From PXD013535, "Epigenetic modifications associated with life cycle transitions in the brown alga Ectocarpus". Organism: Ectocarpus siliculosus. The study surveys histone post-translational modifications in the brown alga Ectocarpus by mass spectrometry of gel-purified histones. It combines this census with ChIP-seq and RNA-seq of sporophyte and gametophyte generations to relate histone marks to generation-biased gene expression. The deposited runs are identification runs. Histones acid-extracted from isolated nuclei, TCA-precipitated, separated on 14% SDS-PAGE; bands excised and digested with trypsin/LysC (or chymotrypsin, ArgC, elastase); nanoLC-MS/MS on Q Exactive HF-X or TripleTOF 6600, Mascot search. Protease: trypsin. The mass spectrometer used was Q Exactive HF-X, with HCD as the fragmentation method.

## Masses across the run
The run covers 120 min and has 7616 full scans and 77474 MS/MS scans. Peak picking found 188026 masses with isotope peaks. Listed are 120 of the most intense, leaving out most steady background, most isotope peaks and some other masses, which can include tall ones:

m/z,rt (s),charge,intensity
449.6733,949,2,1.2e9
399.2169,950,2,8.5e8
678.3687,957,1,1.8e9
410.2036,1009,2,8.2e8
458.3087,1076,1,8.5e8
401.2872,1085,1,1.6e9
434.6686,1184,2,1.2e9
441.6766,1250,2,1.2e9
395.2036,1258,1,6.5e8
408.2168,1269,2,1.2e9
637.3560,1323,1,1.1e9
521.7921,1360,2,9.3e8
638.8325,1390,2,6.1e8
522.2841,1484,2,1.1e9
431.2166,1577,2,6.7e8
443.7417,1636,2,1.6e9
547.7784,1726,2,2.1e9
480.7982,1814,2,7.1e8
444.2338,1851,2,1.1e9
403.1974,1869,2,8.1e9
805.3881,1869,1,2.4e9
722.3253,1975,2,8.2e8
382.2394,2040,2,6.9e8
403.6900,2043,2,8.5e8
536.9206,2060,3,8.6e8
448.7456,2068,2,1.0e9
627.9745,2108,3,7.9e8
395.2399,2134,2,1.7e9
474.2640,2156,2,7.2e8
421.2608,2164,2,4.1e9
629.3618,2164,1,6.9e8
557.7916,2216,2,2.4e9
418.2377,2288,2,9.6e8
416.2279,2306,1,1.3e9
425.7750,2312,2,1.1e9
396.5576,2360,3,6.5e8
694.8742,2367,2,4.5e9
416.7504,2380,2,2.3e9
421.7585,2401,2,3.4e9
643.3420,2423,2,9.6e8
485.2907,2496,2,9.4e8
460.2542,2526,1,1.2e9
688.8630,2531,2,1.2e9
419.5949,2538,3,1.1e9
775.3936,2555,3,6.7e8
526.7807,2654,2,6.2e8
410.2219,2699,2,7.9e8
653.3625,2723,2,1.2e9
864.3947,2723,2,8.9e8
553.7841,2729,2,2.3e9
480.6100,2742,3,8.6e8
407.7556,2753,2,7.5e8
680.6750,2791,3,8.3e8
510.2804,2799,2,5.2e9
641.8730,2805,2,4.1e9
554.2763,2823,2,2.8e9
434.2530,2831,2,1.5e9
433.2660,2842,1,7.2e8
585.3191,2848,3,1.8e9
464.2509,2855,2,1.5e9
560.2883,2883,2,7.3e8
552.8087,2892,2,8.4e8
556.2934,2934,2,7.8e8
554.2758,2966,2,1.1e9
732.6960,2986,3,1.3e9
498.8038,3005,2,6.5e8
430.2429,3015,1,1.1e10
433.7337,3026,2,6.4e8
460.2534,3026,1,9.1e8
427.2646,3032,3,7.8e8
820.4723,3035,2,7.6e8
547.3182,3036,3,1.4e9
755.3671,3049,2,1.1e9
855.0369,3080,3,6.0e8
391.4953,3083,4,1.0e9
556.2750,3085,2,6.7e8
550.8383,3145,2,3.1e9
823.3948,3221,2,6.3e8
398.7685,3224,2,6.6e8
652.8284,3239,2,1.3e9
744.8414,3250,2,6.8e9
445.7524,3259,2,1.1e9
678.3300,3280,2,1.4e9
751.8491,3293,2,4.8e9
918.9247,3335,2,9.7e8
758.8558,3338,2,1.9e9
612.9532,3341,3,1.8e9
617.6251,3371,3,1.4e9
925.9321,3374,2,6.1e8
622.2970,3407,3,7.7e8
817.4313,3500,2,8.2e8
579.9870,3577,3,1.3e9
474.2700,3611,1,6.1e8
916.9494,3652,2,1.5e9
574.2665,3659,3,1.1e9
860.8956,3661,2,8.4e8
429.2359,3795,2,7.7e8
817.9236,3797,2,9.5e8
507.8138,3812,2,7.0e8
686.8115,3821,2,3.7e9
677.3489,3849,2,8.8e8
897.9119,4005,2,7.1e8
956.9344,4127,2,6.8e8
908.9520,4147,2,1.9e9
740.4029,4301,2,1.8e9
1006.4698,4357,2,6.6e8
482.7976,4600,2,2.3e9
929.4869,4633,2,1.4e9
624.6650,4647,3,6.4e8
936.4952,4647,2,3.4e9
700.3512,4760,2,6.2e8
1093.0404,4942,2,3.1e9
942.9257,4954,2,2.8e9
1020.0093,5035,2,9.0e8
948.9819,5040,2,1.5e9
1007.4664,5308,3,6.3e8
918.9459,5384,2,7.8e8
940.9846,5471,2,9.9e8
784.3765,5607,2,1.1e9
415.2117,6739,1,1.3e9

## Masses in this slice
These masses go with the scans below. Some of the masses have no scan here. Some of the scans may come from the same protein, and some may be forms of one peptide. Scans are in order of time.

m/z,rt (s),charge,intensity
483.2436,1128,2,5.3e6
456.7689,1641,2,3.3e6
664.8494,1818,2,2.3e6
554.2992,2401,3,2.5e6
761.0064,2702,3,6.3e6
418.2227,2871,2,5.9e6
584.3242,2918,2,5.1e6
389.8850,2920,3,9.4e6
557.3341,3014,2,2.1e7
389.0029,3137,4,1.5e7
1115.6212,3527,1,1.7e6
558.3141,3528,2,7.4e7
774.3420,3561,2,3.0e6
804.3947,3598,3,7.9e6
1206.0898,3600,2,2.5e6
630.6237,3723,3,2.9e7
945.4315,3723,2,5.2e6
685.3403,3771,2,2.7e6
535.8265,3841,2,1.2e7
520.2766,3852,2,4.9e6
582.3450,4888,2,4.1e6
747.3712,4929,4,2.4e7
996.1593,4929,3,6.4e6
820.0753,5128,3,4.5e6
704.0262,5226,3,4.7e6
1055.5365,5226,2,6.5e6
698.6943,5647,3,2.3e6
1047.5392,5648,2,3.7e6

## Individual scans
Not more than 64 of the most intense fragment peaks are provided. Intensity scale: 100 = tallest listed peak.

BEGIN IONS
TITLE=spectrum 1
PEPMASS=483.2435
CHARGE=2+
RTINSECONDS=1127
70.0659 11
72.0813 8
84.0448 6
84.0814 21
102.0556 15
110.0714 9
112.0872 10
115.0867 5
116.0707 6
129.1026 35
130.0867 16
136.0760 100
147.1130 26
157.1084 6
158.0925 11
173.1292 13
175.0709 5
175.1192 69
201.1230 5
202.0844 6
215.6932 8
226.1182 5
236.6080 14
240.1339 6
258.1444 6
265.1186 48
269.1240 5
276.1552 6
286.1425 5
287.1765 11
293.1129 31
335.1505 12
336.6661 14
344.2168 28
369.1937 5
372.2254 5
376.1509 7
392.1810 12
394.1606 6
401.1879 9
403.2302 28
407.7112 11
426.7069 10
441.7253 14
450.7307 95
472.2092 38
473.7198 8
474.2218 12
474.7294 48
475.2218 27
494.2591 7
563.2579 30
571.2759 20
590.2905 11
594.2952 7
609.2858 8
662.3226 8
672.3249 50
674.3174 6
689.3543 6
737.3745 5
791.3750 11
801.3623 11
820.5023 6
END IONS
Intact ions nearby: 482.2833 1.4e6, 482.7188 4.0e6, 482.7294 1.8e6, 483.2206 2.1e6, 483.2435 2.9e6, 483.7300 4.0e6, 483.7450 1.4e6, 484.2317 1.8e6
Best match: RYQDVER (prob. 0.85)
Identified fragments: y1 (175.1192) | y3 (403.2302) | b4 (563.2579) | b5 (662.3226) | b6 (791.3750) | y1-H2O (157.1084) | y1-NH3 (158.0925) | p-NH3^2 (474.7294) | immonium V (72.0813) | immonium E-H2O (84.0448) | immonium E (102.0556) | immonium R-NH3 (112.0872) | immonium Y (136.0760)
Probable second peptide in the scan: YETVHC(+57.02)R [z=2] - b2 (293.1129) | y2 (335.1505) | b3 (394.1606) | y3 (472.2092) | y4 (571.2759) | y5 (672.3249)

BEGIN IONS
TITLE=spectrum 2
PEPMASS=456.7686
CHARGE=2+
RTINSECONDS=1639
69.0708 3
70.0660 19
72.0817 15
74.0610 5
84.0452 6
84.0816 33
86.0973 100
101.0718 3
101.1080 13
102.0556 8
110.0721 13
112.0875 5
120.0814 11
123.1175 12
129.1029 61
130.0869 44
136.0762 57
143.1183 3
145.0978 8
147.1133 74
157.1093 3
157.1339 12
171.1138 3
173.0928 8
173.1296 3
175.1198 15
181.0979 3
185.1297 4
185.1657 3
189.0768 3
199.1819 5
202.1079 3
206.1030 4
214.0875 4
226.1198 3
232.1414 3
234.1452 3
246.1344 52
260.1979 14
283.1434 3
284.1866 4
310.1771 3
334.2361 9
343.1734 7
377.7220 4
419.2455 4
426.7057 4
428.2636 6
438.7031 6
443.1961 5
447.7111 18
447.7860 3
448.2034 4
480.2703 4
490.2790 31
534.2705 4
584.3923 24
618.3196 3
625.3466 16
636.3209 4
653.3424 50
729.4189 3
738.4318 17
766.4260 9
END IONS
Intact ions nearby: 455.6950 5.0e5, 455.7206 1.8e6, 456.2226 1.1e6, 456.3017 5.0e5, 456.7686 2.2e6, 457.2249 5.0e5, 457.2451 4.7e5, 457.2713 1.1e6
Best match: RYVAYIK (prob. 0.35)
Identified fragments: y1 (147.1133) | y2 (260.1979) | b3 (419.2455) | b4 (490.2790) | b5 (653.3424) | b6 (766.4260) | y1-H2O (129.1029) | y1-NH3 (130.0869) | b5-NH3 (636.3209) | a5 (625.3466) | a6 (738.4318) | internal VA-CO (143.1183) | internal VA (171.1138) | immonium V (72.0817) | immonium K-NH3 (84.0816) | immonium L/I (86.0973) | immonium K (101.1080) | immonium R-NH3 (112.0875) | immonium Y (136.0762)

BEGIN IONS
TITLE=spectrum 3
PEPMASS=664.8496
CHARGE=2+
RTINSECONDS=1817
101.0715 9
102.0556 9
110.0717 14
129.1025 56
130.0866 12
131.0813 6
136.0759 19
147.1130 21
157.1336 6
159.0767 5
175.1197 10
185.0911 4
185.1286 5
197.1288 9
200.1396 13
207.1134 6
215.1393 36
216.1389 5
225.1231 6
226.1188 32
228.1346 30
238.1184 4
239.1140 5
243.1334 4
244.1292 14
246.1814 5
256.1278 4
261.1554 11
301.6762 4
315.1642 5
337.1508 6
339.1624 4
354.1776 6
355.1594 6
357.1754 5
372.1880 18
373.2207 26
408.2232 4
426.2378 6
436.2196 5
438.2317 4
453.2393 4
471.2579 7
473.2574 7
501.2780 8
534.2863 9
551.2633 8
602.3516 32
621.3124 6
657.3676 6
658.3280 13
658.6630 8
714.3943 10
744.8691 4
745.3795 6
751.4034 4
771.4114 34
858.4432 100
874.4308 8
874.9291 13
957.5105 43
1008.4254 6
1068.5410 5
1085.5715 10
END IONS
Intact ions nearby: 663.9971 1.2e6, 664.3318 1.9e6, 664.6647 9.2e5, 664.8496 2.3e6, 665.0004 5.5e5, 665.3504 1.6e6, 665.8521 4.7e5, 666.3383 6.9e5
Best match: GSVQVSGGGVQPTR (prob. 0.99)
Identified fragments: y1 (175.1197) | y3 (373.2207) | y4 (501.2780) | y6 (657.3676) | y7 (714.3943) | y8 (771.4114) | y9 (858.4432) | y10 (957.5105) | y11 (1085.5715) | b3 (244.1292) | b4 (372.1880) | b5 (471.2579) | y11-NH3 (1068.5410) | y11-H2O^2 (534.2863) | b3-H2O (226.1188) | b4-H2O (354.1776) | b4-NH3 (355.1594) | internal VQ-CO (200.1396) | internal VQ (228.1346) | internal SVQ (315.1642) | internal VQPT (426.2378) | immonium Q (101.0715)

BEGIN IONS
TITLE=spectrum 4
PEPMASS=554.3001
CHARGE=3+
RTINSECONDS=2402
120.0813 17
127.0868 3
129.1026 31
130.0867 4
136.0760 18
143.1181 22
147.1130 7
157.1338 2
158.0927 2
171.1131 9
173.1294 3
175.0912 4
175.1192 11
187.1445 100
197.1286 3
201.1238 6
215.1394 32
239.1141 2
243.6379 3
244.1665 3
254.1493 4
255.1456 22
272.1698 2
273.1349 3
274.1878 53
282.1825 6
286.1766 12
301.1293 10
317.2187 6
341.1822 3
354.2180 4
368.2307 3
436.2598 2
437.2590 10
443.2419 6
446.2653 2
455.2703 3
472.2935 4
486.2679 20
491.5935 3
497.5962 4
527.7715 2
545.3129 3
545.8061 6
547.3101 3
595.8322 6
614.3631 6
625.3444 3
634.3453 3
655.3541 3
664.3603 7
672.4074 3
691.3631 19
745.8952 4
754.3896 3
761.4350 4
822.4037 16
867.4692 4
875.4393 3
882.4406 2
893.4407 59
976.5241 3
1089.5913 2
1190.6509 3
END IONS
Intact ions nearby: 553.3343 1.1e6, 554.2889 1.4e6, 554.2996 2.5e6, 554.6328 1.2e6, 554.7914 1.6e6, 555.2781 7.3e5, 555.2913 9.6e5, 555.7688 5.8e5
Best match: AVYHTLNTFKPDVR (prob. 0.99)
Identified fragments: y1 (175.1192) | y2 (274.1878) | y4 (486.2679) | y4^2 (243.6379) | y5 (614.3631) | y6 (761.4350) | y8 (976.5241) | y9^2 (545.3129) | y10 (1190.6509) | y10^2 (595.8322) | y11^2 (664.3603) | y11^3 (443.2419) | y12^2 (745.8952) | y12^3 (497.5962) | b2 (171.1131) | y1-NH3 (158.0927) | y11-H2O^2 (655.3541) | b8-H2O (882.4406) | a2 (143.1181) | internal KPD (341.1822) | immonium F (120.0813) | immonium Y (136.0760)
Probable second peptide in the scan: TIAMGSTEGLK [z=2] - y1 (147.1130) | b2 (215.1394) | b3 (286.1766) | y3 (317.2187) | y4 (446.2653) | y5 (547.3101) | y6 (634.3453) | y7 (691.3631) | y8 (822.4037) | y9 (893.4407)

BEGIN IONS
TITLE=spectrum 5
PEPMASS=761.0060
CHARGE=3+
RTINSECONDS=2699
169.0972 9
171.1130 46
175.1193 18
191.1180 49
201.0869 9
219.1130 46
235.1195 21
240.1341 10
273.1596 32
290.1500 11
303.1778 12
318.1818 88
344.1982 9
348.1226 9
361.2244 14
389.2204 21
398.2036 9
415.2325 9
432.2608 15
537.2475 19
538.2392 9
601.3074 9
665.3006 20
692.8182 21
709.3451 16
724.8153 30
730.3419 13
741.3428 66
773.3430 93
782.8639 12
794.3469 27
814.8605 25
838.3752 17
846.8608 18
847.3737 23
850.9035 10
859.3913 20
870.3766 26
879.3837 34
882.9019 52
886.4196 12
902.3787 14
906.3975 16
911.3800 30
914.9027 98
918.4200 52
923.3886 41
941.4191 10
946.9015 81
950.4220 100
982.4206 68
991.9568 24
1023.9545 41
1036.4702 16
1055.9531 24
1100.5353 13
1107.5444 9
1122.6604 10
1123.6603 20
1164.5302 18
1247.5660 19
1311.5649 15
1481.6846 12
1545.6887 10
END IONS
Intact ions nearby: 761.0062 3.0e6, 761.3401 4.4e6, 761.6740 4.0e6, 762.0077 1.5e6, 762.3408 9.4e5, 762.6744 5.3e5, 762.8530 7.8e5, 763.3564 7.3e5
Best match: GLFAAEMPHM(+31.99)QIEEQSM(+15.99)GAR (prob. 0.45) or GLFAAEM(+31.99)PHMQIEEQSM(+15.99)GAR (prob. 0.40)
The doubt is over which residue is modified.
Identified fragments under the best match: y1 (175.1193) | y3 (303.1778) | y5 (537.2475) | y6 (665.3006) | y7 (794.3469) | y8 (923.3886) | y9 (1036.4702) | y10 (1164.5302) | y14^2 (846.8608) | y15^2 (911.3800) | y16^2 (946.9015) | y17^2 (982.4206) | y18^2 (1055.9531) | b2 (171.1130) | b3 (318.1818) | b4 (389.2204) | y6-CH4SO (601.3074) | y8-CH4SO (859.3913) | y10-CH4SO (1100.5353) | y14-CH4SO^2 (814.8605) | y15-CH4SO^2 (879.3837) | y15-H2O^2 (902.3787) | y16-CH4SO^2 (914.9027) | y17-CH4SO^2 (950.4220) | y18-CH4SO^2 (1023.9545) | a4 (361.2244) | internal FAA (290.1500)

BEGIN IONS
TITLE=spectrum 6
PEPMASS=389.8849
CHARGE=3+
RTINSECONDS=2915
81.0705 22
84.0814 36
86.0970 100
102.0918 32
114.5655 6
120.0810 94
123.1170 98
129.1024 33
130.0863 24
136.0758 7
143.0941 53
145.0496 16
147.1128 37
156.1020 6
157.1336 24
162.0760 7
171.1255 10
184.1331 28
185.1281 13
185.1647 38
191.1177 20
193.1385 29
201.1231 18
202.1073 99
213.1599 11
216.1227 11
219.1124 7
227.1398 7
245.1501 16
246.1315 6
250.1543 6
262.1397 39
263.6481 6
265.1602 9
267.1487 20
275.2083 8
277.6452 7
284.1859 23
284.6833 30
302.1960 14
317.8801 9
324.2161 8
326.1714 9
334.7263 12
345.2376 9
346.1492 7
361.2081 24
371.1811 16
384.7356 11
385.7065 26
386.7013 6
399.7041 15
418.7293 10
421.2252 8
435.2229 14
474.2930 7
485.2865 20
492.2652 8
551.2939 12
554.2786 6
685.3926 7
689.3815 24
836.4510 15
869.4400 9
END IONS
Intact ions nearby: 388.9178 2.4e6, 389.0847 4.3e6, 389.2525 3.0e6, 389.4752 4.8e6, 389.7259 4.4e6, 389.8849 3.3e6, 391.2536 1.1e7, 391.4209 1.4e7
Best match: LAFFGEEVKK (prob. 0.99)
Identified fragments: y1 (147.1128) | y2 (275.2083) | y6 (689.3815) | y7 (836.4510) | y7^2 (418.7293) | y8^2 (492.2652) | b2 (185.1281) | y1-H2O (129.1024) | y1-NH3 (130.0863) | a2 (157.1336) | immonium K-NH3 (84.0814) | immonium L/I (86.0970) | immonium F (120.0810)

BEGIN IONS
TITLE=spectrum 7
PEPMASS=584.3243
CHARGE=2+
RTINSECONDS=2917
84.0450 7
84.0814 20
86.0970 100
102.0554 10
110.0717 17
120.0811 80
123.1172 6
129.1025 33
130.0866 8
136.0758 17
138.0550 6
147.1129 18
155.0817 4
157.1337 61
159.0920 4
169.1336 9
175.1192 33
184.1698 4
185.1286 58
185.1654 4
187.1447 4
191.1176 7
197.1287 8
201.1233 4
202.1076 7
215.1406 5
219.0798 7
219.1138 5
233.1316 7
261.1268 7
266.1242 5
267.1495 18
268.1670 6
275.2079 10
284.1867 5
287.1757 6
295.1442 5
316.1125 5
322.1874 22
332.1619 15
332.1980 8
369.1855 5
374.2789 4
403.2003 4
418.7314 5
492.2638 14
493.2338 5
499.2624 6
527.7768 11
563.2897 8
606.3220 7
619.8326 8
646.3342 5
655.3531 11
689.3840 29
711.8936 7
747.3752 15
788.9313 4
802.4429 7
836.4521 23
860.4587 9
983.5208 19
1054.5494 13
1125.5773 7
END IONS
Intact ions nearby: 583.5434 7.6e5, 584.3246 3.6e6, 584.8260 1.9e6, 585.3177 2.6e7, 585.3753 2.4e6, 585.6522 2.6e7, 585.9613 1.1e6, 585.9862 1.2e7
Same neutral mass as scan 6, at another charge and at about the same time. The peaks in common include scan 6's b2, y1, y2, y6, y7, y7^2 and y8^2.
Best match: LAFFGEEVKK (prob. 0.99)
Identified fragments: y1 (147.1129) | y2 (275.2079) | y3 (374.2789) | y6 (689.3840) | y7 (836.4521) | y7^2 (418.7314) | y8 (983.5208) | y8^2 (492.2638) | y9 (1054.5494) | b2 (185.1286) | b3 (332.1980) | y1-H2O (129.1025) | y1-NH3 (130.0866) | a2 (157.1337) | internal AF-CO (191.1176) | internal AF (219.1138) | internal FF-CO (267.1495) | internal FF (295.1442) | internal GEE (316.1125) | immonium E-H2O (84.0450) | immonium K-NH3 (84.0814) | immonium L/I (86.0970) | immonium E (102.0554) | immonium F (120.0811)
Probable second peptide in the scan: IAM(+15.99)LAIAGHLTQQNTR [z=3] - y1 (175.1192) | b3 (332.1619) | y6 (747.3752) | y7 (860.4587) | y10 (1125.5773)

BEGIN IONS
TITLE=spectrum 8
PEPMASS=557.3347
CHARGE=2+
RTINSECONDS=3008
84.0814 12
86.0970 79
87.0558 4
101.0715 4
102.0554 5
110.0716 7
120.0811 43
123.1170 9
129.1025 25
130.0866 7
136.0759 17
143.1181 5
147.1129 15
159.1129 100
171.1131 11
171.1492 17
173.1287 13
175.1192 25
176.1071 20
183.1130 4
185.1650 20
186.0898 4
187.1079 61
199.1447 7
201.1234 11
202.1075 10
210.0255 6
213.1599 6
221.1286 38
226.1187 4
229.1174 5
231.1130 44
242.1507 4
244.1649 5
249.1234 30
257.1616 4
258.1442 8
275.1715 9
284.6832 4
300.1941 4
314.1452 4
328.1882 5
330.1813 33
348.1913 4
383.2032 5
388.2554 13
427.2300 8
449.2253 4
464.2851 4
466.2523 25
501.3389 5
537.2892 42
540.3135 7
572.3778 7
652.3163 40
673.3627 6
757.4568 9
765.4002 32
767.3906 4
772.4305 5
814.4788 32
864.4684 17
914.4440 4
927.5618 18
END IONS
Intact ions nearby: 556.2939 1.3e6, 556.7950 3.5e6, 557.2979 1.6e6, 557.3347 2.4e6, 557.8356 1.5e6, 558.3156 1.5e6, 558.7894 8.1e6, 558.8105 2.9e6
Best match: SVLGGQALLQK (prob. 0.99)
Identified fragments: y1 (147.1129) | y2 (275.1715) | y3 (388.2554) | y4 (501.3389) | y5 (572.3778) | y7 (757.4568) | y8 (814.4788) | y9 (927.5618) | y9^2 (464.2851) | b2 (187.1079) | b3 (300.1941) | y1-H2O (129.1025) | y1-NH3 (130.0866) | y2-H2O (257.1616) | y2-NH3 (258.1442) | a2 (159.1129) | internal GGQA (314.1452) | immonium K-NH3 (84.0814) | immonium L/I (86.0970) | immonium Q (101.0715)

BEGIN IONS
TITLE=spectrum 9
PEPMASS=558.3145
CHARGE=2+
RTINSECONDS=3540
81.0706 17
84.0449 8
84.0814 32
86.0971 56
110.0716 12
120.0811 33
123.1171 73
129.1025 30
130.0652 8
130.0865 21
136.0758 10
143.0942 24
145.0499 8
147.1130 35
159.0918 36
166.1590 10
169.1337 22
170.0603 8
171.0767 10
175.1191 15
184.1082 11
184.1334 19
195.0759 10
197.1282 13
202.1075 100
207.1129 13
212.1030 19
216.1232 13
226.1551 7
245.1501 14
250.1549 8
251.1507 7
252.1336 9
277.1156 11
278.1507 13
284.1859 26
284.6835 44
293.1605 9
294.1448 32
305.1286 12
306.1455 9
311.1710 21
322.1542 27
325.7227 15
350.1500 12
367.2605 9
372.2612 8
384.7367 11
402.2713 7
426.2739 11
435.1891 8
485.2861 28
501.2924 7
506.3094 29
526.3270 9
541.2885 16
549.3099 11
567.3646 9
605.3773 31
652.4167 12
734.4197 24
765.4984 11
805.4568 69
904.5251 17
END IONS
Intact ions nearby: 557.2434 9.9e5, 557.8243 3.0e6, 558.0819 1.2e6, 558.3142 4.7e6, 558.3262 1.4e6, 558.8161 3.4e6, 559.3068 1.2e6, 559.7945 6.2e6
Best match: NPVAEVFIAR (prob. 0.99)
Identified fragments: y1 (175.1191) | y4 (506.3094) | y5 (605.3773) | y6 (734.4197) | y7 (805.4568) | y8 (904.5251) | y9^2 (501.2924) | b2 (212.1030) | b3 (311.1710) | b2-NH3 (195.0759) | b3-H2O (293.1605) | b3-NH3 (294.1448) | a2 (184.1082) | p-H2O^2 (549.3099) | immonium E-H2O (84.0449) | immonium L/I (86.0971) | immonium F (120.0811)

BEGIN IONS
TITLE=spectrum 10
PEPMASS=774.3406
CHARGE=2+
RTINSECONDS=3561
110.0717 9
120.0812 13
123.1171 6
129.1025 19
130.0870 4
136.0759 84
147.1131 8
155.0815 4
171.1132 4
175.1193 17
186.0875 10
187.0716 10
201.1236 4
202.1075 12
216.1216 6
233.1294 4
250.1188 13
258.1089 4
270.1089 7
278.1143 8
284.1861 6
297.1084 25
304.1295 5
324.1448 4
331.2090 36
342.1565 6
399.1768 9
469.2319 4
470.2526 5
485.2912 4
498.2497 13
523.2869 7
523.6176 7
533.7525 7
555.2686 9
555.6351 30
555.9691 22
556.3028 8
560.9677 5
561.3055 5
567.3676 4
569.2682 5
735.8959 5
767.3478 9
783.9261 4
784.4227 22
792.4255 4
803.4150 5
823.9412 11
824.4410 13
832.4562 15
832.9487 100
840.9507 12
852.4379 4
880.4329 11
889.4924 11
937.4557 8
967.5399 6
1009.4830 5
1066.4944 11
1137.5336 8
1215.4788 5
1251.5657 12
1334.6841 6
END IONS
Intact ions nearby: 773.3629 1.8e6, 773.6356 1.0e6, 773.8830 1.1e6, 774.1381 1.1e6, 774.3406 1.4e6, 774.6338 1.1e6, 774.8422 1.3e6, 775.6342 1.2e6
Best match: GFHGVGPDLGEANYD (prob. 0.99)
Identified fragments: y2 (297.1084) | b3 (342.1565) | b4 (399.1768) | b5 (498.2497) | b6 (555.2686) | b8 (767.3478) | b9 (880.4329) | b10 (937.4557) | b10^2 (469.2319) | b11 (1066.4944) | b11^2 (533.7525) | b12 (1137.5336) | b12^2 (569.2682) | b13 (1251.5657) | b3-H2O (324.1448) | a5 (470.2526) | a9 (852.4379) | internal GEA (258.1089) | internal GPD (270.1089) | immonium H (110.0717) | immonium F (120.0812) | immonium Y (136.0759)

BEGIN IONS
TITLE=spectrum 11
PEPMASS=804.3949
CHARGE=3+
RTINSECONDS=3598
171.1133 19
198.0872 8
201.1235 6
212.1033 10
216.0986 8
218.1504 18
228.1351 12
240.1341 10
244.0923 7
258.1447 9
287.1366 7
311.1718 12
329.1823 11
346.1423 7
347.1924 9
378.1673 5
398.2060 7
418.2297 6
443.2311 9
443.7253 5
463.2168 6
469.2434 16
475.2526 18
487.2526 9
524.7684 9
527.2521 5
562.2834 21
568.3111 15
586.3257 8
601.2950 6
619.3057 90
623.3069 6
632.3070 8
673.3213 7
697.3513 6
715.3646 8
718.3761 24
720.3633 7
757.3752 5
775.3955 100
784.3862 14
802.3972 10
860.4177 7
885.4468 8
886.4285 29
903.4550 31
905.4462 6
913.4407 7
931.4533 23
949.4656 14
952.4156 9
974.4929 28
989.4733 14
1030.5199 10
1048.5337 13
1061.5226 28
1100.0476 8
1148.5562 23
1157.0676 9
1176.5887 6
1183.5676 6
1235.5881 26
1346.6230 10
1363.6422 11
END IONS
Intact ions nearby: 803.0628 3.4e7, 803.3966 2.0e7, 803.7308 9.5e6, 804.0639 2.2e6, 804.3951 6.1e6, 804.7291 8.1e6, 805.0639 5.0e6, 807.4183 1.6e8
Best match: VASAGTVESFVQSSSAQGVGSGAEAK (prob. 0.99)
Identified fragments: y2 (218.1504) | y3 (347.1924) | y4 (418.2297) | y5 (475.2526) | y6 (562.2834) | y7 (619.3057) | y8 (718.3761) | y9 (775.3955) | y10 (903.4550) | y11 (974.4929) | y12 (1061.5226) | y13 (1148.5562) | y14 (1235.5881) | y15 (1363.6422) | y19^2 (913.4407) | b2 (171.1133) | b3 (258.1447) | b4 (329.1823) | b6 (487.2526) | b7 (586.3257) | b8 (715.3646) | b9 (802.3972) | b10 (949.4656) | b11 (1048.5337) | b12 (1176.5887) | y2-NH3 (201.1235) | y7-H2O (601.2950) | y10-H2O (885.4468) | y10-NH3 (886.4285) | y15-NH3 (1346.6230) | y15-H2O^2 (673.3213) | b3-H2O (240.1341) | b4-H2O (311.1718) | b6-H2O (469.2434) | b7-H2O (568.3111) | b8-H2O (697.3513) | b9-H2O (784.3862) | b10-H2O (931.4533) | b11-H2O (1030.5199) | internal QS-H2O (198.0872) | internal QS (216.0986) | internal VQ (228.1351) | internal SAQ (287.1366) | internal VESF (463.2168)

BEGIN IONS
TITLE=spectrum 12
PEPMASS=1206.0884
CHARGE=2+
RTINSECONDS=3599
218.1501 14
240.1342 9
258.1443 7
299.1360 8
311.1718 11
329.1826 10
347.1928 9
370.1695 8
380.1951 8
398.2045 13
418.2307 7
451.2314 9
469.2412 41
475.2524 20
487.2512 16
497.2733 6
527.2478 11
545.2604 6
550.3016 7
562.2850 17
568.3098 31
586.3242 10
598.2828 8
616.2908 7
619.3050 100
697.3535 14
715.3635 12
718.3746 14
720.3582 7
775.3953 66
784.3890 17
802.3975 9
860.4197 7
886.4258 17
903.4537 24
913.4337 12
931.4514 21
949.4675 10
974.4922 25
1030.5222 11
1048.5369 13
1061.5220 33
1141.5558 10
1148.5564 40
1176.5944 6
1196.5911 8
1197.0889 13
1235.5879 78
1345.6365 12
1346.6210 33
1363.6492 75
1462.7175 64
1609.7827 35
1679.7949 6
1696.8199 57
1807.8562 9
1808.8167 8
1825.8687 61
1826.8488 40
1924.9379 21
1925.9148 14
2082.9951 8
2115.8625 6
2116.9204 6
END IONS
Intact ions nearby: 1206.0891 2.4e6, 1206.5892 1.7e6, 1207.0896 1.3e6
The same neutral mass as scan 11, at another charge and at about the same time. Recurring here: scan 11's y9, y10, y11, y12, y13, y14, y15 and y19^2.
Best match: VASAGTVESFVQSSSAQGVGSGAEAK (prob. 0.99)
Identified fragments: y2 (218.1501) | y3 (347.1928) | y4 (418.2307) | y5 (475.2524) | y6 (562.2850) | y7 (619.3050) | y8 (718.3746) | y9 (775.3953) | y10 (903.4537) | y11 (974.4922) | y12 (1061.5220) | y13 (1148.5564) | y14 (1235.5879) | y15 (1363.6492) | y16 (1462.7175) | y17 (1609.7827) | y18 (1696.8199) | y19 (1825.8687) | y19^2 (913.4337) | y20 (1924.9379) | y22 (2082.9951) | b3 (258.1443) | b4 (329.1826) | b6 (487.2512) | b7 (586.3242) | b8 (715.3635) | b9 (802.3975) | b10 (949.4675) | b11 (1048.5369) | b12 (1176.5944) | y6-NH3 (545.2604) | y10-NH3 (886.4258) | y15-H2O (1345.6365) | y15-NH3 (1346.6210) | y18-NH3 (1679.7949) | y19-H2O (1807.8562) | y19-NH3 (1808.8167) | b3-H2O (240.1342) | b4-H2O (311.1718) | b6-H2O (469.2412) | b7-H2O (568.3098) | b8-H2O (697.3535) | b9-H2O (784.3890) | b10-H2O (931.4514) | b11-H2O (1030.5222) | p-H2O^2 (1197.0889)

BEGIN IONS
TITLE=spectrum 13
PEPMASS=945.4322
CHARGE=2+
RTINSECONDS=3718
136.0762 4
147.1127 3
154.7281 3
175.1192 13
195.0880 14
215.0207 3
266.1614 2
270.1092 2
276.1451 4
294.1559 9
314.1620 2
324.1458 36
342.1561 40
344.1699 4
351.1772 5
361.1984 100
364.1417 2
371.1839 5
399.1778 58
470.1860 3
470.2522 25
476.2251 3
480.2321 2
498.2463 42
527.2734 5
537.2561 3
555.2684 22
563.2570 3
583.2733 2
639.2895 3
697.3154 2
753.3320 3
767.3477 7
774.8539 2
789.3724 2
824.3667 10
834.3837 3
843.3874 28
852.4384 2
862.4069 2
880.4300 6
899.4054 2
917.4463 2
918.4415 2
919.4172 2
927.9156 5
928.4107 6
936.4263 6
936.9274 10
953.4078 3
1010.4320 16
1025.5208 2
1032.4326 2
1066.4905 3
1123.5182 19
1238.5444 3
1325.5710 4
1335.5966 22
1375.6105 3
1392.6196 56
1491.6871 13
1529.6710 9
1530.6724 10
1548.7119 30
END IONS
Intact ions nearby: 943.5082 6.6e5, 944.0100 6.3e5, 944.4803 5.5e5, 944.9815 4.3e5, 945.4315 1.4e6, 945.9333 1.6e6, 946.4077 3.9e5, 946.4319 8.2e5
Compared with scan 10, this peptide measures about 342.18 Da heavier. Recurring here: scan 10's b3, b4, b5, b6, b8, b9 and b11. Shifted by that mass: scan 10's y2 to 639.2895 (y4 here).
Best match: GFHGVGPDLGEANYDWR (prob. 0.99)
Identified fragments: y1 (175.1192) | y2 (361.1984) | y3 (476.2251) | y4 (639.2895) | y5 (753.3320) | y6 (824.3667) | y7 (953.4078) | y8 (1010.4320) | y9 (1123.5182) | y10 (1238.5444) | y11 (1335.5966) | y12 (1392.6196) | y13 (1491.6871) | y14 (1548.7119) | y14^2 (774.8539) | y15^2 (843.3874) | b3 (342.1561) | b4 (399.1778) | b5 (498.2463) | b6 (555.2684) | b8 (767.3477) | b9 (880.4300) | b11 (1066.4905) | b15 (1529.6710) | y2-NH3 (344.1699) | y15-H2O^2 (834.3837) | b3-H2O (324.1458) | b5-H2O (480.2321) | b6-H2O (537.2561) | a3 (314.1620) | a4 (371.1839) | a5 (470.2522) | a6 (527.2734) | a9 (852.4384) | p-H2O^2 (936.4263) | p-NH3^2 (936.9274) | internal HG (195.0880) | internal GPD (270.1092) | internal HGV (294.1559) | internal HGVG (351.1772) | internal PDLGEA (583.2733) | immonium Y (136.0762) | b15 isotope (1530.6724)

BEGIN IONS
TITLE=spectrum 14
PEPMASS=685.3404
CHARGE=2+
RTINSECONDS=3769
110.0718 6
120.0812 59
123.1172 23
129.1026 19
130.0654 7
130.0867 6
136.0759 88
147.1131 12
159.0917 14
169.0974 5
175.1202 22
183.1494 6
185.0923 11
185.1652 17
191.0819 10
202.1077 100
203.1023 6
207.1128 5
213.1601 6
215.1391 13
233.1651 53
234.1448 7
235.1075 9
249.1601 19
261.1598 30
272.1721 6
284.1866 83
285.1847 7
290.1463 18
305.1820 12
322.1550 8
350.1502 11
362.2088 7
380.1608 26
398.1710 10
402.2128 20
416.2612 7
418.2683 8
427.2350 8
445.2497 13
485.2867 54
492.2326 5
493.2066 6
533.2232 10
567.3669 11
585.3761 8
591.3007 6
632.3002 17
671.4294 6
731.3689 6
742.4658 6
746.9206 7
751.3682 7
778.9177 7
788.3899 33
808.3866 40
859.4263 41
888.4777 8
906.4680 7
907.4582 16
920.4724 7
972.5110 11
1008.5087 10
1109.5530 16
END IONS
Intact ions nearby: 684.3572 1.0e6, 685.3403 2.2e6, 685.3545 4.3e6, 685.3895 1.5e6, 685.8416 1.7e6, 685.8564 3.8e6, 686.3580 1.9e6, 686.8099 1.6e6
Best match: FSYIAGVVGADDR (prob. 0.99)
Identified fragments: y1 (175.1202) | y2 (290.1463) | y6 (632.3002) | y7 (731.3689) | y8 (788.3899) | y9 (859.4263) | y10 (972.5110) | b2 (235.1075) | b3 (398.1710) | b3-H2O (380.1608) | a2 (207.1128) | immonium F (120.0812) | immonium Y (136.0759)
Probable second peptide in the scan: FLTTVGSMDIASK [z=2] - y1 (147.1131) | y2 (234.1448) | b2 (261.1598) | y3 (305.1820) | b3 (362.2088) | y4 (418.2683) | y7 (751.3682) | y8 (808.3866) | y9 (907.4582) | y10 (1008.5087) | y11 (1109.5530)

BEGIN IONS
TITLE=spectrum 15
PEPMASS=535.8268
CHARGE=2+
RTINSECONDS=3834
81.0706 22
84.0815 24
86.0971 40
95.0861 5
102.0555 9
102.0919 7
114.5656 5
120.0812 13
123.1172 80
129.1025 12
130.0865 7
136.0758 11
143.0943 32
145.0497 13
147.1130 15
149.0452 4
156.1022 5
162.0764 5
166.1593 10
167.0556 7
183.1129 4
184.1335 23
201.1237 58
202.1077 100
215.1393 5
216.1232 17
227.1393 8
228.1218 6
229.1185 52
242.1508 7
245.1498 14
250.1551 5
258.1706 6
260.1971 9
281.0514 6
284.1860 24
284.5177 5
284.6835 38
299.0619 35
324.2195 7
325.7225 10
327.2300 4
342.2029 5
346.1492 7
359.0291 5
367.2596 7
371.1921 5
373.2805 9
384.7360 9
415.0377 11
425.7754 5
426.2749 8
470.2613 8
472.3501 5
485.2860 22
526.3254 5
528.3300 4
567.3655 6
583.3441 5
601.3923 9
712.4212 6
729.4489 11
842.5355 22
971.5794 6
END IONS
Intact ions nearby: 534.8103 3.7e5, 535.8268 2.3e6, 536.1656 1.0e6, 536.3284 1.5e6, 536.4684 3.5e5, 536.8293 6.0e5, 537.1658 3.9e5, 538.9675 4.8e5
Best match: VELQEVLLK (prob. 0.99)
Identified fragments: y1 (147.1130) | y2 (260.1971) | y3 (373.2805) | y4 (472.3501) | y5 (601.3923) | y6 (729.4489) | y7 (842.5355) | y8 (971.5794) | b2 (229.1185) | b3 (342.2029) | b4 (470.2613) | y1-H2O (129.1025) | y1-NH3 (130.0865) | y6-NH3 (712.4212) | a2 (201.1237) | internal ELQ (371.1921) | immonium K-NH3 (84.0815) | immonium L/I (86.0971) | immonium E (102.0555)

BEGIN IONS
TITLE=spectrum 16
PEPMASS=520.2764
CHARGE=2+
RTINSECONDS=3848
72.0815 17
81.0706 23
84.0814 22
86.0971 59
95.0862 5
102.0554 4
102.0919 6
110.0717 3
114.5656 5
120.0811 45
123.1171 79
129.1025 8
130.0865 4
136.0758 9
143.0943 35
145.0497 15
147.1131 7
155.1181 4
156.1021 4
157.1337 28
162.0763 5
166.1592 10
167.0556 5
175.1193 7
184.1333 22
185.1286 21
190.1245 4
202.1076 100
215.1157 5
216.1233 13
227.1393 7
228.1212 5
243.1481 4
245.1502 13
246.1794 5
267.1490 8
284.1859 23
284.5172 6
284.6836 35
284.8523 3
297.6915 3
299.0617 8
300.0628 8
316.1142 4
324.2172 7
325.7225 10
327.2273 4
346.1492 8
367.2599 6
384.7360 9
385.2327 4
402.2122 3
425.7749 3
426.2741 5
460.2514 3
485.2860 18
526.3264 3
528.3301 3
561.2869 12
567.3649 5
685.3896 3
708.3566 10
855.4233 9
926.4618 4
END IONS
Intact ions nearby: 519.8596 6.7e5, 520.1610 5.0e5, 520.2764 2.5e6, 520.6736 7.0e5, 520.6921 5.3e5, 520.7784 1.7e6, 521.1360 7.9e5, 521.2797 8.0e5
Compared with scan 6, this peptide measures about 128.09 Da lighter. Shared peaks include scan 6's b2 and y1. Shifted by that mass: that scan's y6 to 561.2869 (y5 here), y7 to 708.3566 (y6 here).
Best match: LAFFGEEVK (prob. 0.99)
Identified fragments: y1 (147.1131) | y2 (246.1794) | y5 (561.2869) | y6 (708.3566) | y7 (855.4233) | y8 (926.4618) | b2 (185.1286) | y1-H2O (129.1025) | y1-NH3 (130.0865) | a2 (157.1337) | internal GEE (316.1142) | immonium V (72.0815) | immonium K-NH3 (84.0814) | immonium L/I (86.0971) | immonium E (102.0554) | immonium F (120.0811)

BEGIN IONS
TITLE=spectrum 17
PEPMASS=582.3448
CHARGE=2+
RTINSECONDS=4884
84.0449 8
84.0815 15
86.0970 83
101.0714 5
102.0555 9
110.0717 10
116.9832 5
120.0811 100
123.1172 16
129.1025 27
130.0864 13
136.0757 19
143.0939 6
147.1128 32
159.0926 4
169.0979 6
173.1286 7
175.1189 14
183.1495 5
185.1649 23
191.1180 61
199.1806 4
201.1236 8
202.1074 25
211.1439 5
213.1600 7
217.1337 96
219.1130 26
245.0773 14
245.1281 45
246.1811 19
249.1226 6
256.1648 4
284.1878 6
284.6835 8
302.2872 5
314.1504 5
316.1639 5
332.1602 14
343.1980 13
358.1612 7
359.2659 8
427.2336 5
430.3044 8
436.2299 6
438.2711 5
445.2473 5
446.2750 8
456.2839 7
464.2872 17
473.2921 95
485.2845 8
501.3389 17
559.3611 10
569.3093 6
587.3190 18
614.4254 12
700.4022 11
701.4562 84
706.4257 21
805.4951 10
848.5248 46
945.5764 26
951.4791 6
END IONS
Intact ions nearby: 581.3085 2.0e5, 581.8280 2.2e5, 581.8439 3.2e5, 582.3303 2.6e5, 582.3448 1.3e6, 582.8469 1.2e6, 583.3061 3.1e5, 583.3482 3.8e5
Best match: FAPFSIAAIVK (prob. 0.99)
Identified fragments: y1 (147.1128) | y2 (246.1811) | y3 (359.2659) | y4 (430.3044) | y5 (501.3389) | y6 (614.4254) | y7 (701.4562) | y8 (848.5248) | y9 (945.5764) | y9^2 (473.2921) | b2 (219.1130) | b3 (316.1639) | y1-H2O (129.1025) | y1-NH3 (130.0864) | y9-H2O^2 (464.2872) | a2 (191.1180) | internal AP (169.0979) | internal SI-CO (173.1286) | internal IV-CO (185.1649) | internal SI (201.1236) | internal IV (213.1600) | internal PF-CO (217.1337) | internal PF (245.1281) | internal IAA (256.1648) | internal PFS-H2O (314.1504) | internal PFS (332.1602) | internal SIAA (343.1980) | internal PFSI (445.2473) | internal PFSIAA (587.3190) | immonium K-NH3 (84.0815) | immonium L/I (86.0970) | immonium F (120.0811)

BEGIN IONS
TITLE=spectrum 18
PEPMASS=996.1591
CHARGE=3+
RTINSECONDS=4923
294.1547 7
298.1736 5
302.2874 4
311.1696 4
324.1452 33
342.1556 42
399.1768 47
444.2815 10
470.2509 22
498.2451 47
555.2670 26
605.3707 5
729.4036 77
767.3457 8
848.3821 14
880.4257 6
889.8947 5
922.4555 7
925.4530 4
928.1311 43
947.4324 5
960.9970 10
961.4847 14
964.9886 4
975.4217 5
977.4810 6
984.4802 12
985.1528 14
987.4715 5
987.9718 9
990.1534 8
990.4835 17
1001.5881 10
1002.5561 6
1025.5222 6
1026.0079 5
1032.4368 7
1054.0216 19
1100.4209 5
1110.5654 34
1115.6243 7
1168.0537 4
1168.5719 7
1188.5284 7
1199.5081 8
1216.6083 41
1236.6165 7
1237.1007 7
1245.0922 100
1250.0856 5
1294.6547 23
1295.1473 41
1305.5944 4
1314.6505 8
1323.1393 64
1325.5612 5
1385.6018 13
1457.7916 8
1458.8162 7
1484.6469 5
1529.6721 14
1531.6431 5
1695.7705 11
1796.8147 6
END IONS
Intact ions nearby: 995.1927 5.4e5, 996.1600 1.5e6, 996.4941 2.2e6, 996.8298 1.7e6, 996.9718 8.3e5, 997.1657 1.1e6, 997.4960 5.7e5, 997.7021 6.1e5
Compared with scan 13, this peptide measures about 1096.61 Da heavier. Shared peaks include that scan's b3, b4, b5, b6, b8, b9 and b15. Moved by the same mass, divided by the ion's charge: scan 13's y2 to 1457.7916 (y12 here), y14^2 to 1323.1393 (y24^2 here).
Best match: GFHGVGPDLGEANYDWRNPVAEVFIAR (prob. 0.99)
Identified fragments: y5 (605.3707) | y9 (1001.5881) | y10 (1115.6243) | y12 (1457.7916) | y12^2 (729.4036) | y15^2 (925.4530) | y16^2 (960.9970) | y17^2 (1025.5222) | y18^2 (1054.0216) | y19^2 (1110.5654) | y20^2 (1168.0537) | y21^2 (1216.6083) | y22^2 (1245.0922) | y23^2 (1294.6547) | y24^2 (1323.1393) | y25^3 (928.1311) | b3 (342.1556) | b4 (399.1768) | b5 (498.2451) | b6 (555.2670) | b8 (767.3457) | b9 (880.4257) | b15 (1529.6721) | y22-NH3^2 (1236.6165) | y24-NH3^2 (1314.6505) | b3-H2O (324.1452) | b24-H2O^2 (1305.5944) | a5 (470.2509) | p-H2O^3 (990.1534) | p-NH3^3 (990.4835) | internal HGV (294.1547) | internal NPV (311.1696) | y23^2 isotope (1295.1473)

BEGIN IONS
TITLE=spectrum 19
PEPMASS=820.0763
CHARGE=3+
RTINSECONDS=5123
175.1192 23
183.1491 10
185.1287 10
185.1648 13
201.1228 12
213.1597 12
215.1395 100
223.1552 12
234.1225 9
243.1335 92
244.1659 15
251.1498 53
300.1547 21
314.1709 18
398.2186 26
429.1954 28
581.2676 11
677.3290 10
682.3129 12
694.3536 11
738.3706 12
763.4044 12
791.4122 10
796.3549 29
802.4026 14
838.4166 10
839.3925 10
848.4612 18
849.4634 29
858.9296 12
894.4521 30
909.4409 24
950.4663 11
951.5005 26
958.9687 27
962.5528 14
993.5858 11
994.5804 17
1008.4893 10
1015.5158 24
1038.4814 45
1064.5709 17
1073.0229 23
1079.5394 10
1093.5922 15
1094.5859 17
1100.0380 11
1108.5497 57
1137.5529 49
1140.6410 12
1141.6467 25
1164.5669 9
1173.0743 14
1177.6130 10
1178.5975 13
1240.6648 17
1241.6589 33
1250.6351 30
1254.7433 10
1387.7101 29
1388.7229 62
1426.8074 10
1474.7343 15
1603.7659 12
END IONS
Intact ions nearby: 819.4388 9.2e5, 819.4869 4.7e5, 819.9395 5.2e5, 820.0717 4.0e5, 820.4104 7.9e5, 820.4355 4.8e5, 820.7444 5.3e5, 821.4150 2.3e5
Best match: LEADLEALESHLVELNTYNER (prob. 0.99)
Identified fragments: y1 (175.1192) | y4 (581.2676) | y5 (682.3129) | y6 (796.3549) | y7 (909.4409) | y8 (1038.4814) | y9 (1137.5529) | y10 (1250.6351) | y11 (1387.7101) | y11^2 (694.3536) | y12 (1474.7343) | y13 (1603.7659) | y13^2 (802.4026) | y14^2 (858.9296) | y15^2 (894.4521) | y16^2 (958.9687) | y17^2 (1015.5158) | y18^2 (1073.0229) | y19^2 (1108.5497) | y20^2 (1173.0743) | b2 (243.1335) | b3 (314.1709) | b4 (429.1954) | y16-NH3^2 (950.4663) | y19-NH3^2 (1100.0380) | y20-NH3^2 (1164.5669) | a2 (215.1395) | internal AL (185.1287) | internal LV-CO (185.1648) | internal LV (213.1597) | internal HL-CO (223.1552) | internal HL (251.1498) | internal ADL (300.1547)

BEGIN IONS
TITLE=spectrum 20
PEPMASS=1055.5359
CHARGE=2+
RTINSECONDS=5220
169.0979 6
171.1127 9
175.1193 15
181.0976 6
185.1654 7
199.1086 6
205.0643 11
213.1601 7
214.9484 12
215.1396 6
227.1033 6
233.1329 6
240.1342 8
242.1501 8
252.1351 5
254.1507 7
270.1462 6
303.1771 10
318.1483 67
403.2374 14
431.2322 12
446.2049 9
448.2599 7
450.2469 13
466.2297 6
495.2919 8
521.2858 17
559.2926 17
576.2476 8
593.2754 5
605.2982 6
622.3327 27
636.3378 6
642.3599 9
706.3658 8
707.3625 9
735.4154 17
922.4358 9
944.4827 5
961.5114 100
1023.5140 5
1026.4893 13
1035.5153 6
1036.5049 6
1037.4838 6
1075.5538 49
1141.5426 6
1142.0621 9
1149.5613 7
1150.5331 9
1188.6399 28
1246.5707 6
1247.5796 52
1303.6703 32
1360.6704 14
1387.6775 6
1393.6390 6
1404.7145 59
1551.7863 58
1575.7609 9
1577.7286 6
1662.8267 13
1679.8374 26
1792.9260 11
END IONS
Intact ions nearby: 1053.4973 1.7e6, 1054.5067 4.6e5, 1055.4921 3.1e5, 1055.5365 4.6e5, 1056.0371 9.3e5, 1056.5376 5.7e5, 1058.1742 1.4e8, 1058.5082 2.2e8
Best match: LGM(+15.99)IQFTDLNPELTAFQR (prob. 0.99)
Identified fragments: y1 (175.1193) | y2 (303.1771) | y3 (450.2469) | y4 (521.2858) | y5 (622.3327) | y6 (735.4154) | y8 (961.5114) | y9 (1075.5538) | y10 (1188.6399) | y11 (1303.6703) | y12 (1404.7145) | y13 (1551.7863) | y14 (1679.8374) | y15 (1792.9260) | b2 (171.1127) | b3 (318.1483) | b4 (431.2322) | b5 (559.2926) | b6 (706.3658) | b8 (922.4358) | b9 (1035.5153) | b10 (1149.5613) | y8-NH3 (944.4827) | y12-NH3 (1387.6775) | y14-NH3 (1662.8267) | b3-CH4SO (254.1507) | b5-CH4SO (495.2919) | b6-CH4SO (642.3599) | a4 (403.2374) | internal PE-CO (199.1086) | internal GM(+15.99) (205.0643) | internal LT (215.1396) | internal PE (227.1033) | internal IQ (242.1501) | internal GM(+15.99)IQ (446.2049)

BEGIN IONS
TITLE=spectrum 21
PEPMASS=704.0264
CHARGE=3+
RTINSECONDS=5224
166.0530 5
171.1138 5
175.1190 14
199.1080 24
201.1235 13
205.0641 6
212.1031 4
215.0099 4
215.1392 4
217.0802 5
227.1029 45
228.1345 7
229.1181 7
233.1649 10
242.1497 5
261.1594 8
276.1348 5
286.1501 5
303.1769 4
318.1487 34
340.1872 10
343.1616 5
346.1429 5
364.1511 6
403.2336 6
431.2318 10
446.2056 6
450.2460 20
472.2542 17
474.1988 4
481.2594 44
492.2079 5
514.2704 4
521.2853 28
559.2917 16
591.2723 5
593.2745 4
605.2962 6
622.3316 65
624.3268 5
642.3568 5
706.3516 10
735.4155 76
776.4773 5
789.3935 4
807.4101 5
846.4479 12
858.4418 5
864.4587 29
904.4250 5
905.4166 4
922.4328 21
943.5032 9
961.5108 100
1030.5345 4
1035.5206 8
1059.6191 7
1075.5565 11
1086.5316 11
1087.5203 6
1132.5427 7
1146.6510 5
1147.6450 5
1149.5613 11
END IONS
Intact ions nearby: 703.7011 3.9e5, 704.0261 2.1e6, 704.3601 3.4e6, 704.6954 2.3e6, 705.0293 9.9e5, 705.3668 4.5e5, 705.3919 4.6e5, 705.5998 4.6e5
The same neutral mass as scan 20, at another charge and at about the same time. The peaks in common include that scan's y1, y2, y3, y4, y5, y6, y8 and y9.
Best match: LGM(+15.99)IQFTDLNPELTAFQR (prob. 0.99)
Identified fragments: y1 (175.1190) | y2 (303.1769) | y3 (450.2460) | y4 (521.2853) | y5 (622.3316) | y6 (735.4155) | y7 (864.4587) | y8 (961.5108) | y8^2 (481.2594) | y9 (1075.5565) | b2 (171.1138) | b3 (318.1487) | b4 (431.2318) | b5 (559.2917) | b7 (807.4101) | b8 (922.4328) | b9 (1035.5206) | b10 (1149.5613) | y2-NH3 (286.1501) | y7-H2O (846.4479) | y8-H2O (943.5032) | y8-H2O^2 (472.2542) | b7-H2O (789.3935) | b8-CH4SO (858.4418) | b8-H2O (904.4250) | b8-NH3 (905.4166) | b10-NH3 (1132.5427) | internal PE-CO (199.1080) | internal DL-CO (201.1235) | internal GM(+15.99) (205.0641) | internal NP (212.1031) | internal LT (215.1392) | internal TD (217.0802) | internal PE (227.1029) | internal LN (228.1345) | internal DL (229.1181) | internal IQ (242.1497) | internal QF (276.1348) | internal PEL (340.1872) | internal DLN (343.1616) | internal FTD-H2O (346.1429) | internal FTD (364.1511) | internal GM(+15.99)IQ (446.2056) | internal QFTD (492.2079)

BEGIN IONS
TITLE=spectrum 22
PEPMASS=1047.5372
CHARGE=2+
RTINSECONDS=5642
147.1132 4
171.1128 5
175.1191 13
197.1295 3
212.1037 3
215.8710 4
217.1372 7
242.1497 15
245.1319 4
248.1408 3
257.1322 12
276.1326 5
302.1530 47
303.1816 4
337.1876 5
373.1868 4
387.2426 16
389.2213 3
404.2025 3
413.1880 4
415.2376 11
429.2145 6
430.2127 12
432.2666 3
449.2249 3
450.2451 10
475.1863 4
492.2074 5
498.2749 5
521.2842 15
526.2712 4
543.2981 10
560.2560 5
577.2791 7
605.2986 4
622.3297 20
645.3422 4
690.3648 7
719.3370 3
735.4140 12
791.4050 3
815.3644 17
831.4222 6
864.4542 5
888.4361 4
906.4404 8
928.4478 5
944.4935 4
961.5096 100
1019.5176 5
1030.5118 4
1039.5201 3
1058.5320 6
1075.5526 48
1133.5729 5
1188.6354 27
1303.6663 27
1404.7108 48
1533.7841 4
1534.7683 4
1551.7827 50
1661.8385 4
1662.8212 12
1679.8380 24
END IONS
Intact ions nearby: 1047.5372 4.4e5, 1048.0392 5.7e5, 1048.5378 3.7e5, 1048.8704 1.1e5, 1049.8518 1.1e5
Against scan 20, the neutral mass is about 16.00 Da lighter. Shared peaks include scan 20's y6, y8, y9, y10, y11, y12, y13 and y14. Moved by the same mass: that scan's b3 to 302.1530, b4 to 415.2376, b5 to 543.2981, b6 to 690.3648, b8 to 906.4404.
Best match: LGMIQFTDLNPELTAFQR (prob. 0.99)
Identified fragments: y1 (175.1191) | y3 (450.2451) | y4 (521.2842) | y5 (622.3297) | y6 (735.4140) | y7 (864.4542) | y8 (961.5096) | y9 (1075.5526) | y10 (1188.6354) | y11 (1303.6663) | y12 (1404.7108) | y13 (1551.7827) | y14 (1679.8380) | b2 (171.1128) | b3 (302.1530) | b4 (415.2376) | b5 (543.2981) | b6 (690.3648) | b7 (791.4050) | b8 (906.4404) | b9 (1019.5176) | b10 (1133.5729) | y5-NH3 (605.2986) | y9-NH3 (1058.5320) | y14-H2O (1661.8385) | y14-NH3 (1662.8212) | y14-H2O^2 (831.4222) | b5-NH3 (526.2712) | b8-H2O (888.4361) | a4 (387.2426) | internal NP (212.1037) | internal MI-CO (217.1372) | internal IQ (242.1497) | internal MI (245.1319) | internal QF-CO (248.1408) | internal QF (276.1326) | internal IQF (389.2213) | internal GMIQ (430.2127) | internal QFTD (492.2074)

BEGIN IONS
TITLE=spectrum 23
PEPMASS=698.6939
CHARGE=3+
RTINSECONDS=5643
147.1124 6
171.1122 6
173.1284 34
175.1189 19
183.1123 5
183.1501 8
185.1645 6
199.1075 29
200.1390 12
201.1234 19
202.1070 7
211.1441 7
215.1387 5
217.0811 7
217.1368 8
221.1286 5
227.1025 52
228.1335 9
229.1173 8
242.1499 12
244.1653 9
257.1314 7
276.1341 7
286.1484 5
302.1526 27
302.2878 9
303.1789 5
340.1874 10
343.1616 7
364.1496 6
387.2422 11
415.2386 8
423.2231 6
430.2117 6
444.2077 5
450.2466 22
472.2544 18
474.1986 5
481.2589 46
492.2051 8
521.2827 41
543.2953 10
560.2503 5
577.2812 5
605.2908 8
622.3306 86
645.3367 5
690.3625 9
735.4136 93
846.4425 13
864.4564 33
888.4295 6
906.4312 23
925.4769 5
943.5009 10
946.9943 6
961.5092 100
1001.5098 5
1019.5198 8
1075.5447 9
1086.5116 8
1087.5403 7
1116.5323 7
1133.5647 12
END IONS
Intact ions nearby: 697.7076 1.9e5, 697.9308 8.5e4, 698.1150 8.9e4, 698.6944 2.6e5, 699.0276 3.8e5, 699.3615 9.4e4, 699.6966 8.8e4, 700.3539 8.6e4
Same neutral mass as scan 22, in a different charge state and at about the same time. Recurring here: scan 22's y1, y3, y4, y5, y6, y7, y8 and y9.
Best match: LGMIQFTDLNPELTAFQR (prob. 0.99)
Identified fragments: y1 (175.1189) | y2 (303.1789) | y3 (450.2466) | y4 (521.2827) | y5 (622.3306) | y6 (735.4136) | y7 (864.4564) | y8 (961.5092) | y8^2 (481.2589) | y9 (1075.5447) | b2 (171.1122) | b3 (302.1526) | b4 (415.2386) | b5 (543.2953) | b6 (690.3625) | b8 (906.4312) | b9 (1019.5198) | b10 (1133.5647) | y2-NH3 (286.1484) | y7-H2O (846.4425) | y8-H2O (943.5009) | y8-H2O^2 (472.2544) | b8-H2O (888.4295) | b9-H2O (1001.5098) | b10-NH3 (1116.5323) | a4 (387.2422) | internal PE-CO (199.1075) | internal LN-CO (200.1390) | internal DL-CO (201.1234) | internal LT (215.1387) | internal TD (217.0811) | internal PE (227.1025) | internal LN (228.1335) | internal DL (229.1173) | internal IQ (242.1499) | internal QF (276.1341) | internal PEL (340.1874) | internal DLN (343.1616) | internal FTD (364.1496) | internal GMIQ (430.2117) | internal TDLN (444.2077) | internal QFTD (492.2051)

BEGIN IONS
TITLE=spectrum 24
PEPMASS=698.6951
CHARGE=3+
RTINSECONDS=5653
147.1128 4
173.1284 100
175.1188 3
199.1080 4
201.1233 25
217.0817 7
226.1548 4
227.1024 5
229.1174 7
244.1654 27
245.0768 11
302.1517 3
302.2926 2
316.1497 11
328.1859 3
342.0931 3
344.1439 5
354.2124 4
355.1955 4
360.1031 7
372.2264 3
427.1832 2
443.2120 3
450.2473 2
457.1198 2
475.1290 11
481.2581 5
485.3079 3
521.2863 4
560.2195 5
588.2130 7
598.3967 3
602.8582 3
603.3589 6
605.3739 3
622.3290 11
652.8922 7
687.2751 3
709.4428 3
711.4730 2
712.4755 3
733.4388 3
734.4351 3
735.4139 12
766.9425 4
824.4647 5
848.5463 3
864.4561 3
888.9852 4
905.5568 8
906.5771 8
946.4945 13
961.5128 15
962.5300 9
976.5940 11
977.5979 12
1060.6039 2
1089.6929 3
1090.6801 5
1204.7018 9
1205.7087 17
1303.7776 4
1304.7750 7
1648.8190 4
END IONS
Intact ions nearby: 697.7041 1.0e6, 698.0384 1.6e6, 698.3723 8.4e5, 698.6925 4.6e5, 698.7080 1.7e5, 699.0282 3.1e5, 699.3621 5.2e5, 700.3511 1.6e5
Same precursor as scan 23 and at about the same time. The peaks in common include scan 23's y1, y3, y4, y5, y6, y7, y8 and y8^2.
Best match: LGMIQFTDLNPELTAFQR (prob. 0.90)
Identified fragments: y1 (175.1188) | y3 (450.2473) | y4 (521.2863) | y5 (622.3290) | y6 (735.4139) | y7 (864.4561) | y8 (961.5128) | y8^2 (481.2581) | b3 (302.1517)
Probable second peptide in the scan: SLDENDLVDIAGHILLQPK [z=3] - y1 (147.1128) | b2 (201.1233) | y2 (244.1654) | b3 (316.1497) | y3 (372.2264) | y4 (485.3079) | y6 (711.4730) | y8 (905.5568) | y9 (976.5940) | y11 (1204.7018) | y12 (1303.7776)

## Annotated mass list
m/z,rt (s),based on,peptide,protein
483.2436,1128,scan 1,RYQDVER,V-type proton ATPase subunit a (D7FPY6)
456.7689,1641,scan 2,RYVAYIK (only a guess),"V-type proton ATPase subunit a (D7FPY6), if the peptide is right"
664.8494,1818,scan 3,GSVQVSGGGVQPTR,V-type proton ATPase subunit a (D7FPY6)
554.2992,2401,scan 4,AVYHTLNTFKPDVR,V-type proton ATPase subunit a (D7FPY6)
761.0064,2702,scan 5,GLFAAEMPHM(+31.99)QIEEQSM(+15.99)GAR (site uncertain),V-type proton ATPase subunit a (D7FPY6)
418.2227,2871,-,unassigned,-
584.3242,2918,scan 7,LAFFGEEVKK,V-type proton ATPase subunit a (D7FPY6)
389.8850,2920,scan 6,LAFFGEEVKK,V-type proton ATPase subunit a (D7FPY6)
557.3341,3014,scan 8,SVLGGQALLQK,V-type proton ATPase subunit a (D7FPY6)
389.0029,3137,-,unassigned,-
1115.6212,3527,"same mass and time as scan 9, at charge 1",NPVAEVFIAR,Spondin domain-containing protein (D7G4K4)
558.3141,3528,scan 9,NPVAEVFIAR,Spondin domain-containing protein (D7G4K4)
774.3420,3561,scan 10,GFHGVGPDLGEANYD,Spondin domain-containing protein (D7G4K4)
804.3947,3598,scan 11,VASAGTVESFVQSSSAQGVGSGAEAK,V-type proton ATPase subunit a (D7FPY6)
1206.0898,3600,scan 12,VASAGTVESFVQSSSAQGVGSGAEAK,V-type proton ATPase subunit a (D7FPY6)
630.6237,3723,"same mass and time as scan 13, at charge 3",GFHGVGPDLGEANYDWR,Spondin domain-containing protein (D7G4K4)
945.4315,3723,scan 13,GFHGVGPDLGEANYDWR,Spondin domain-containing protein (D7G4K4)
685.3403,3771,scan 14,FSYIAGVVGADDR,V-type proton ATPase subunit a (D7FPY6)
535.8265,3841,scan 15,VELQEVLLK,V-type proton ATPase subunit a (D7FPY6)
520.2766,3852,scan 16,LAFFGEEVK,V-type proton ATPase subunit a (D7FPY6)
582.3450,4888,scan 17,FAPFSIAAIVK,V-type proton ATPase subunit a (D7FPY6)
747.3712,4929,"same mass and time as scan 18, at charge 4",GFHGVGPDLGEANYDWRNPVAEVFIAR,Spondin domain-containing protein (D7G4K4)
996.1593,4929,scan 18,GFHGVGPDLGEANYDWRNPVAEVFIAR,Spondin domain-containing protein (D7G4K4)
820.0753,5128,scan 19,LEADLEALESHLVELNTYNER,V-type proton ATPase subunit a (D7FPY6)
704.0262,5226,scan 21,LGM(+15.99)IQFTDLNPELTAFQR,V-type proton ATPase subunit a (D7FPY6)
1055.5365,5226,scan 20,LGM(+15.99)IQFTDLNPELTAFQR,V-type proton ATPase subunit a (D7FPY6)
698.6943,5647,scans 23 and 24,LGMIQFTDLNPELTAFQR,V-type proton ATPase subunit a (D7FPY6)
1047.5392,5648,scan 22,LGMIQFTDLNPELTAFQR,V-type proton ATPase subunit a (D7FPY6)

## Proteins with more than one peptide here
- Scans 1, 3, 4, 5, 6, 7, 8, 11, 12, 14, 15, 16, 17, 19, 20, 21, 22, 23 and 24: 13 peptides of V-type proton ATPase subunit a (Esi_0002_0045, D7FPY6). These scans cover residues 115-132, 148-157, 162-219, 228-236, 239-279, 285-297, 421-434 and 960-970 of its 975 residues. Scan 2 may belong here too.
- Scans 9, 10, 13 and 18: 4 peptides of Spondin domain-containing protein (Esi_0057_0084, D7G4K4). These scans cover residues 191-217 of its 218 residues.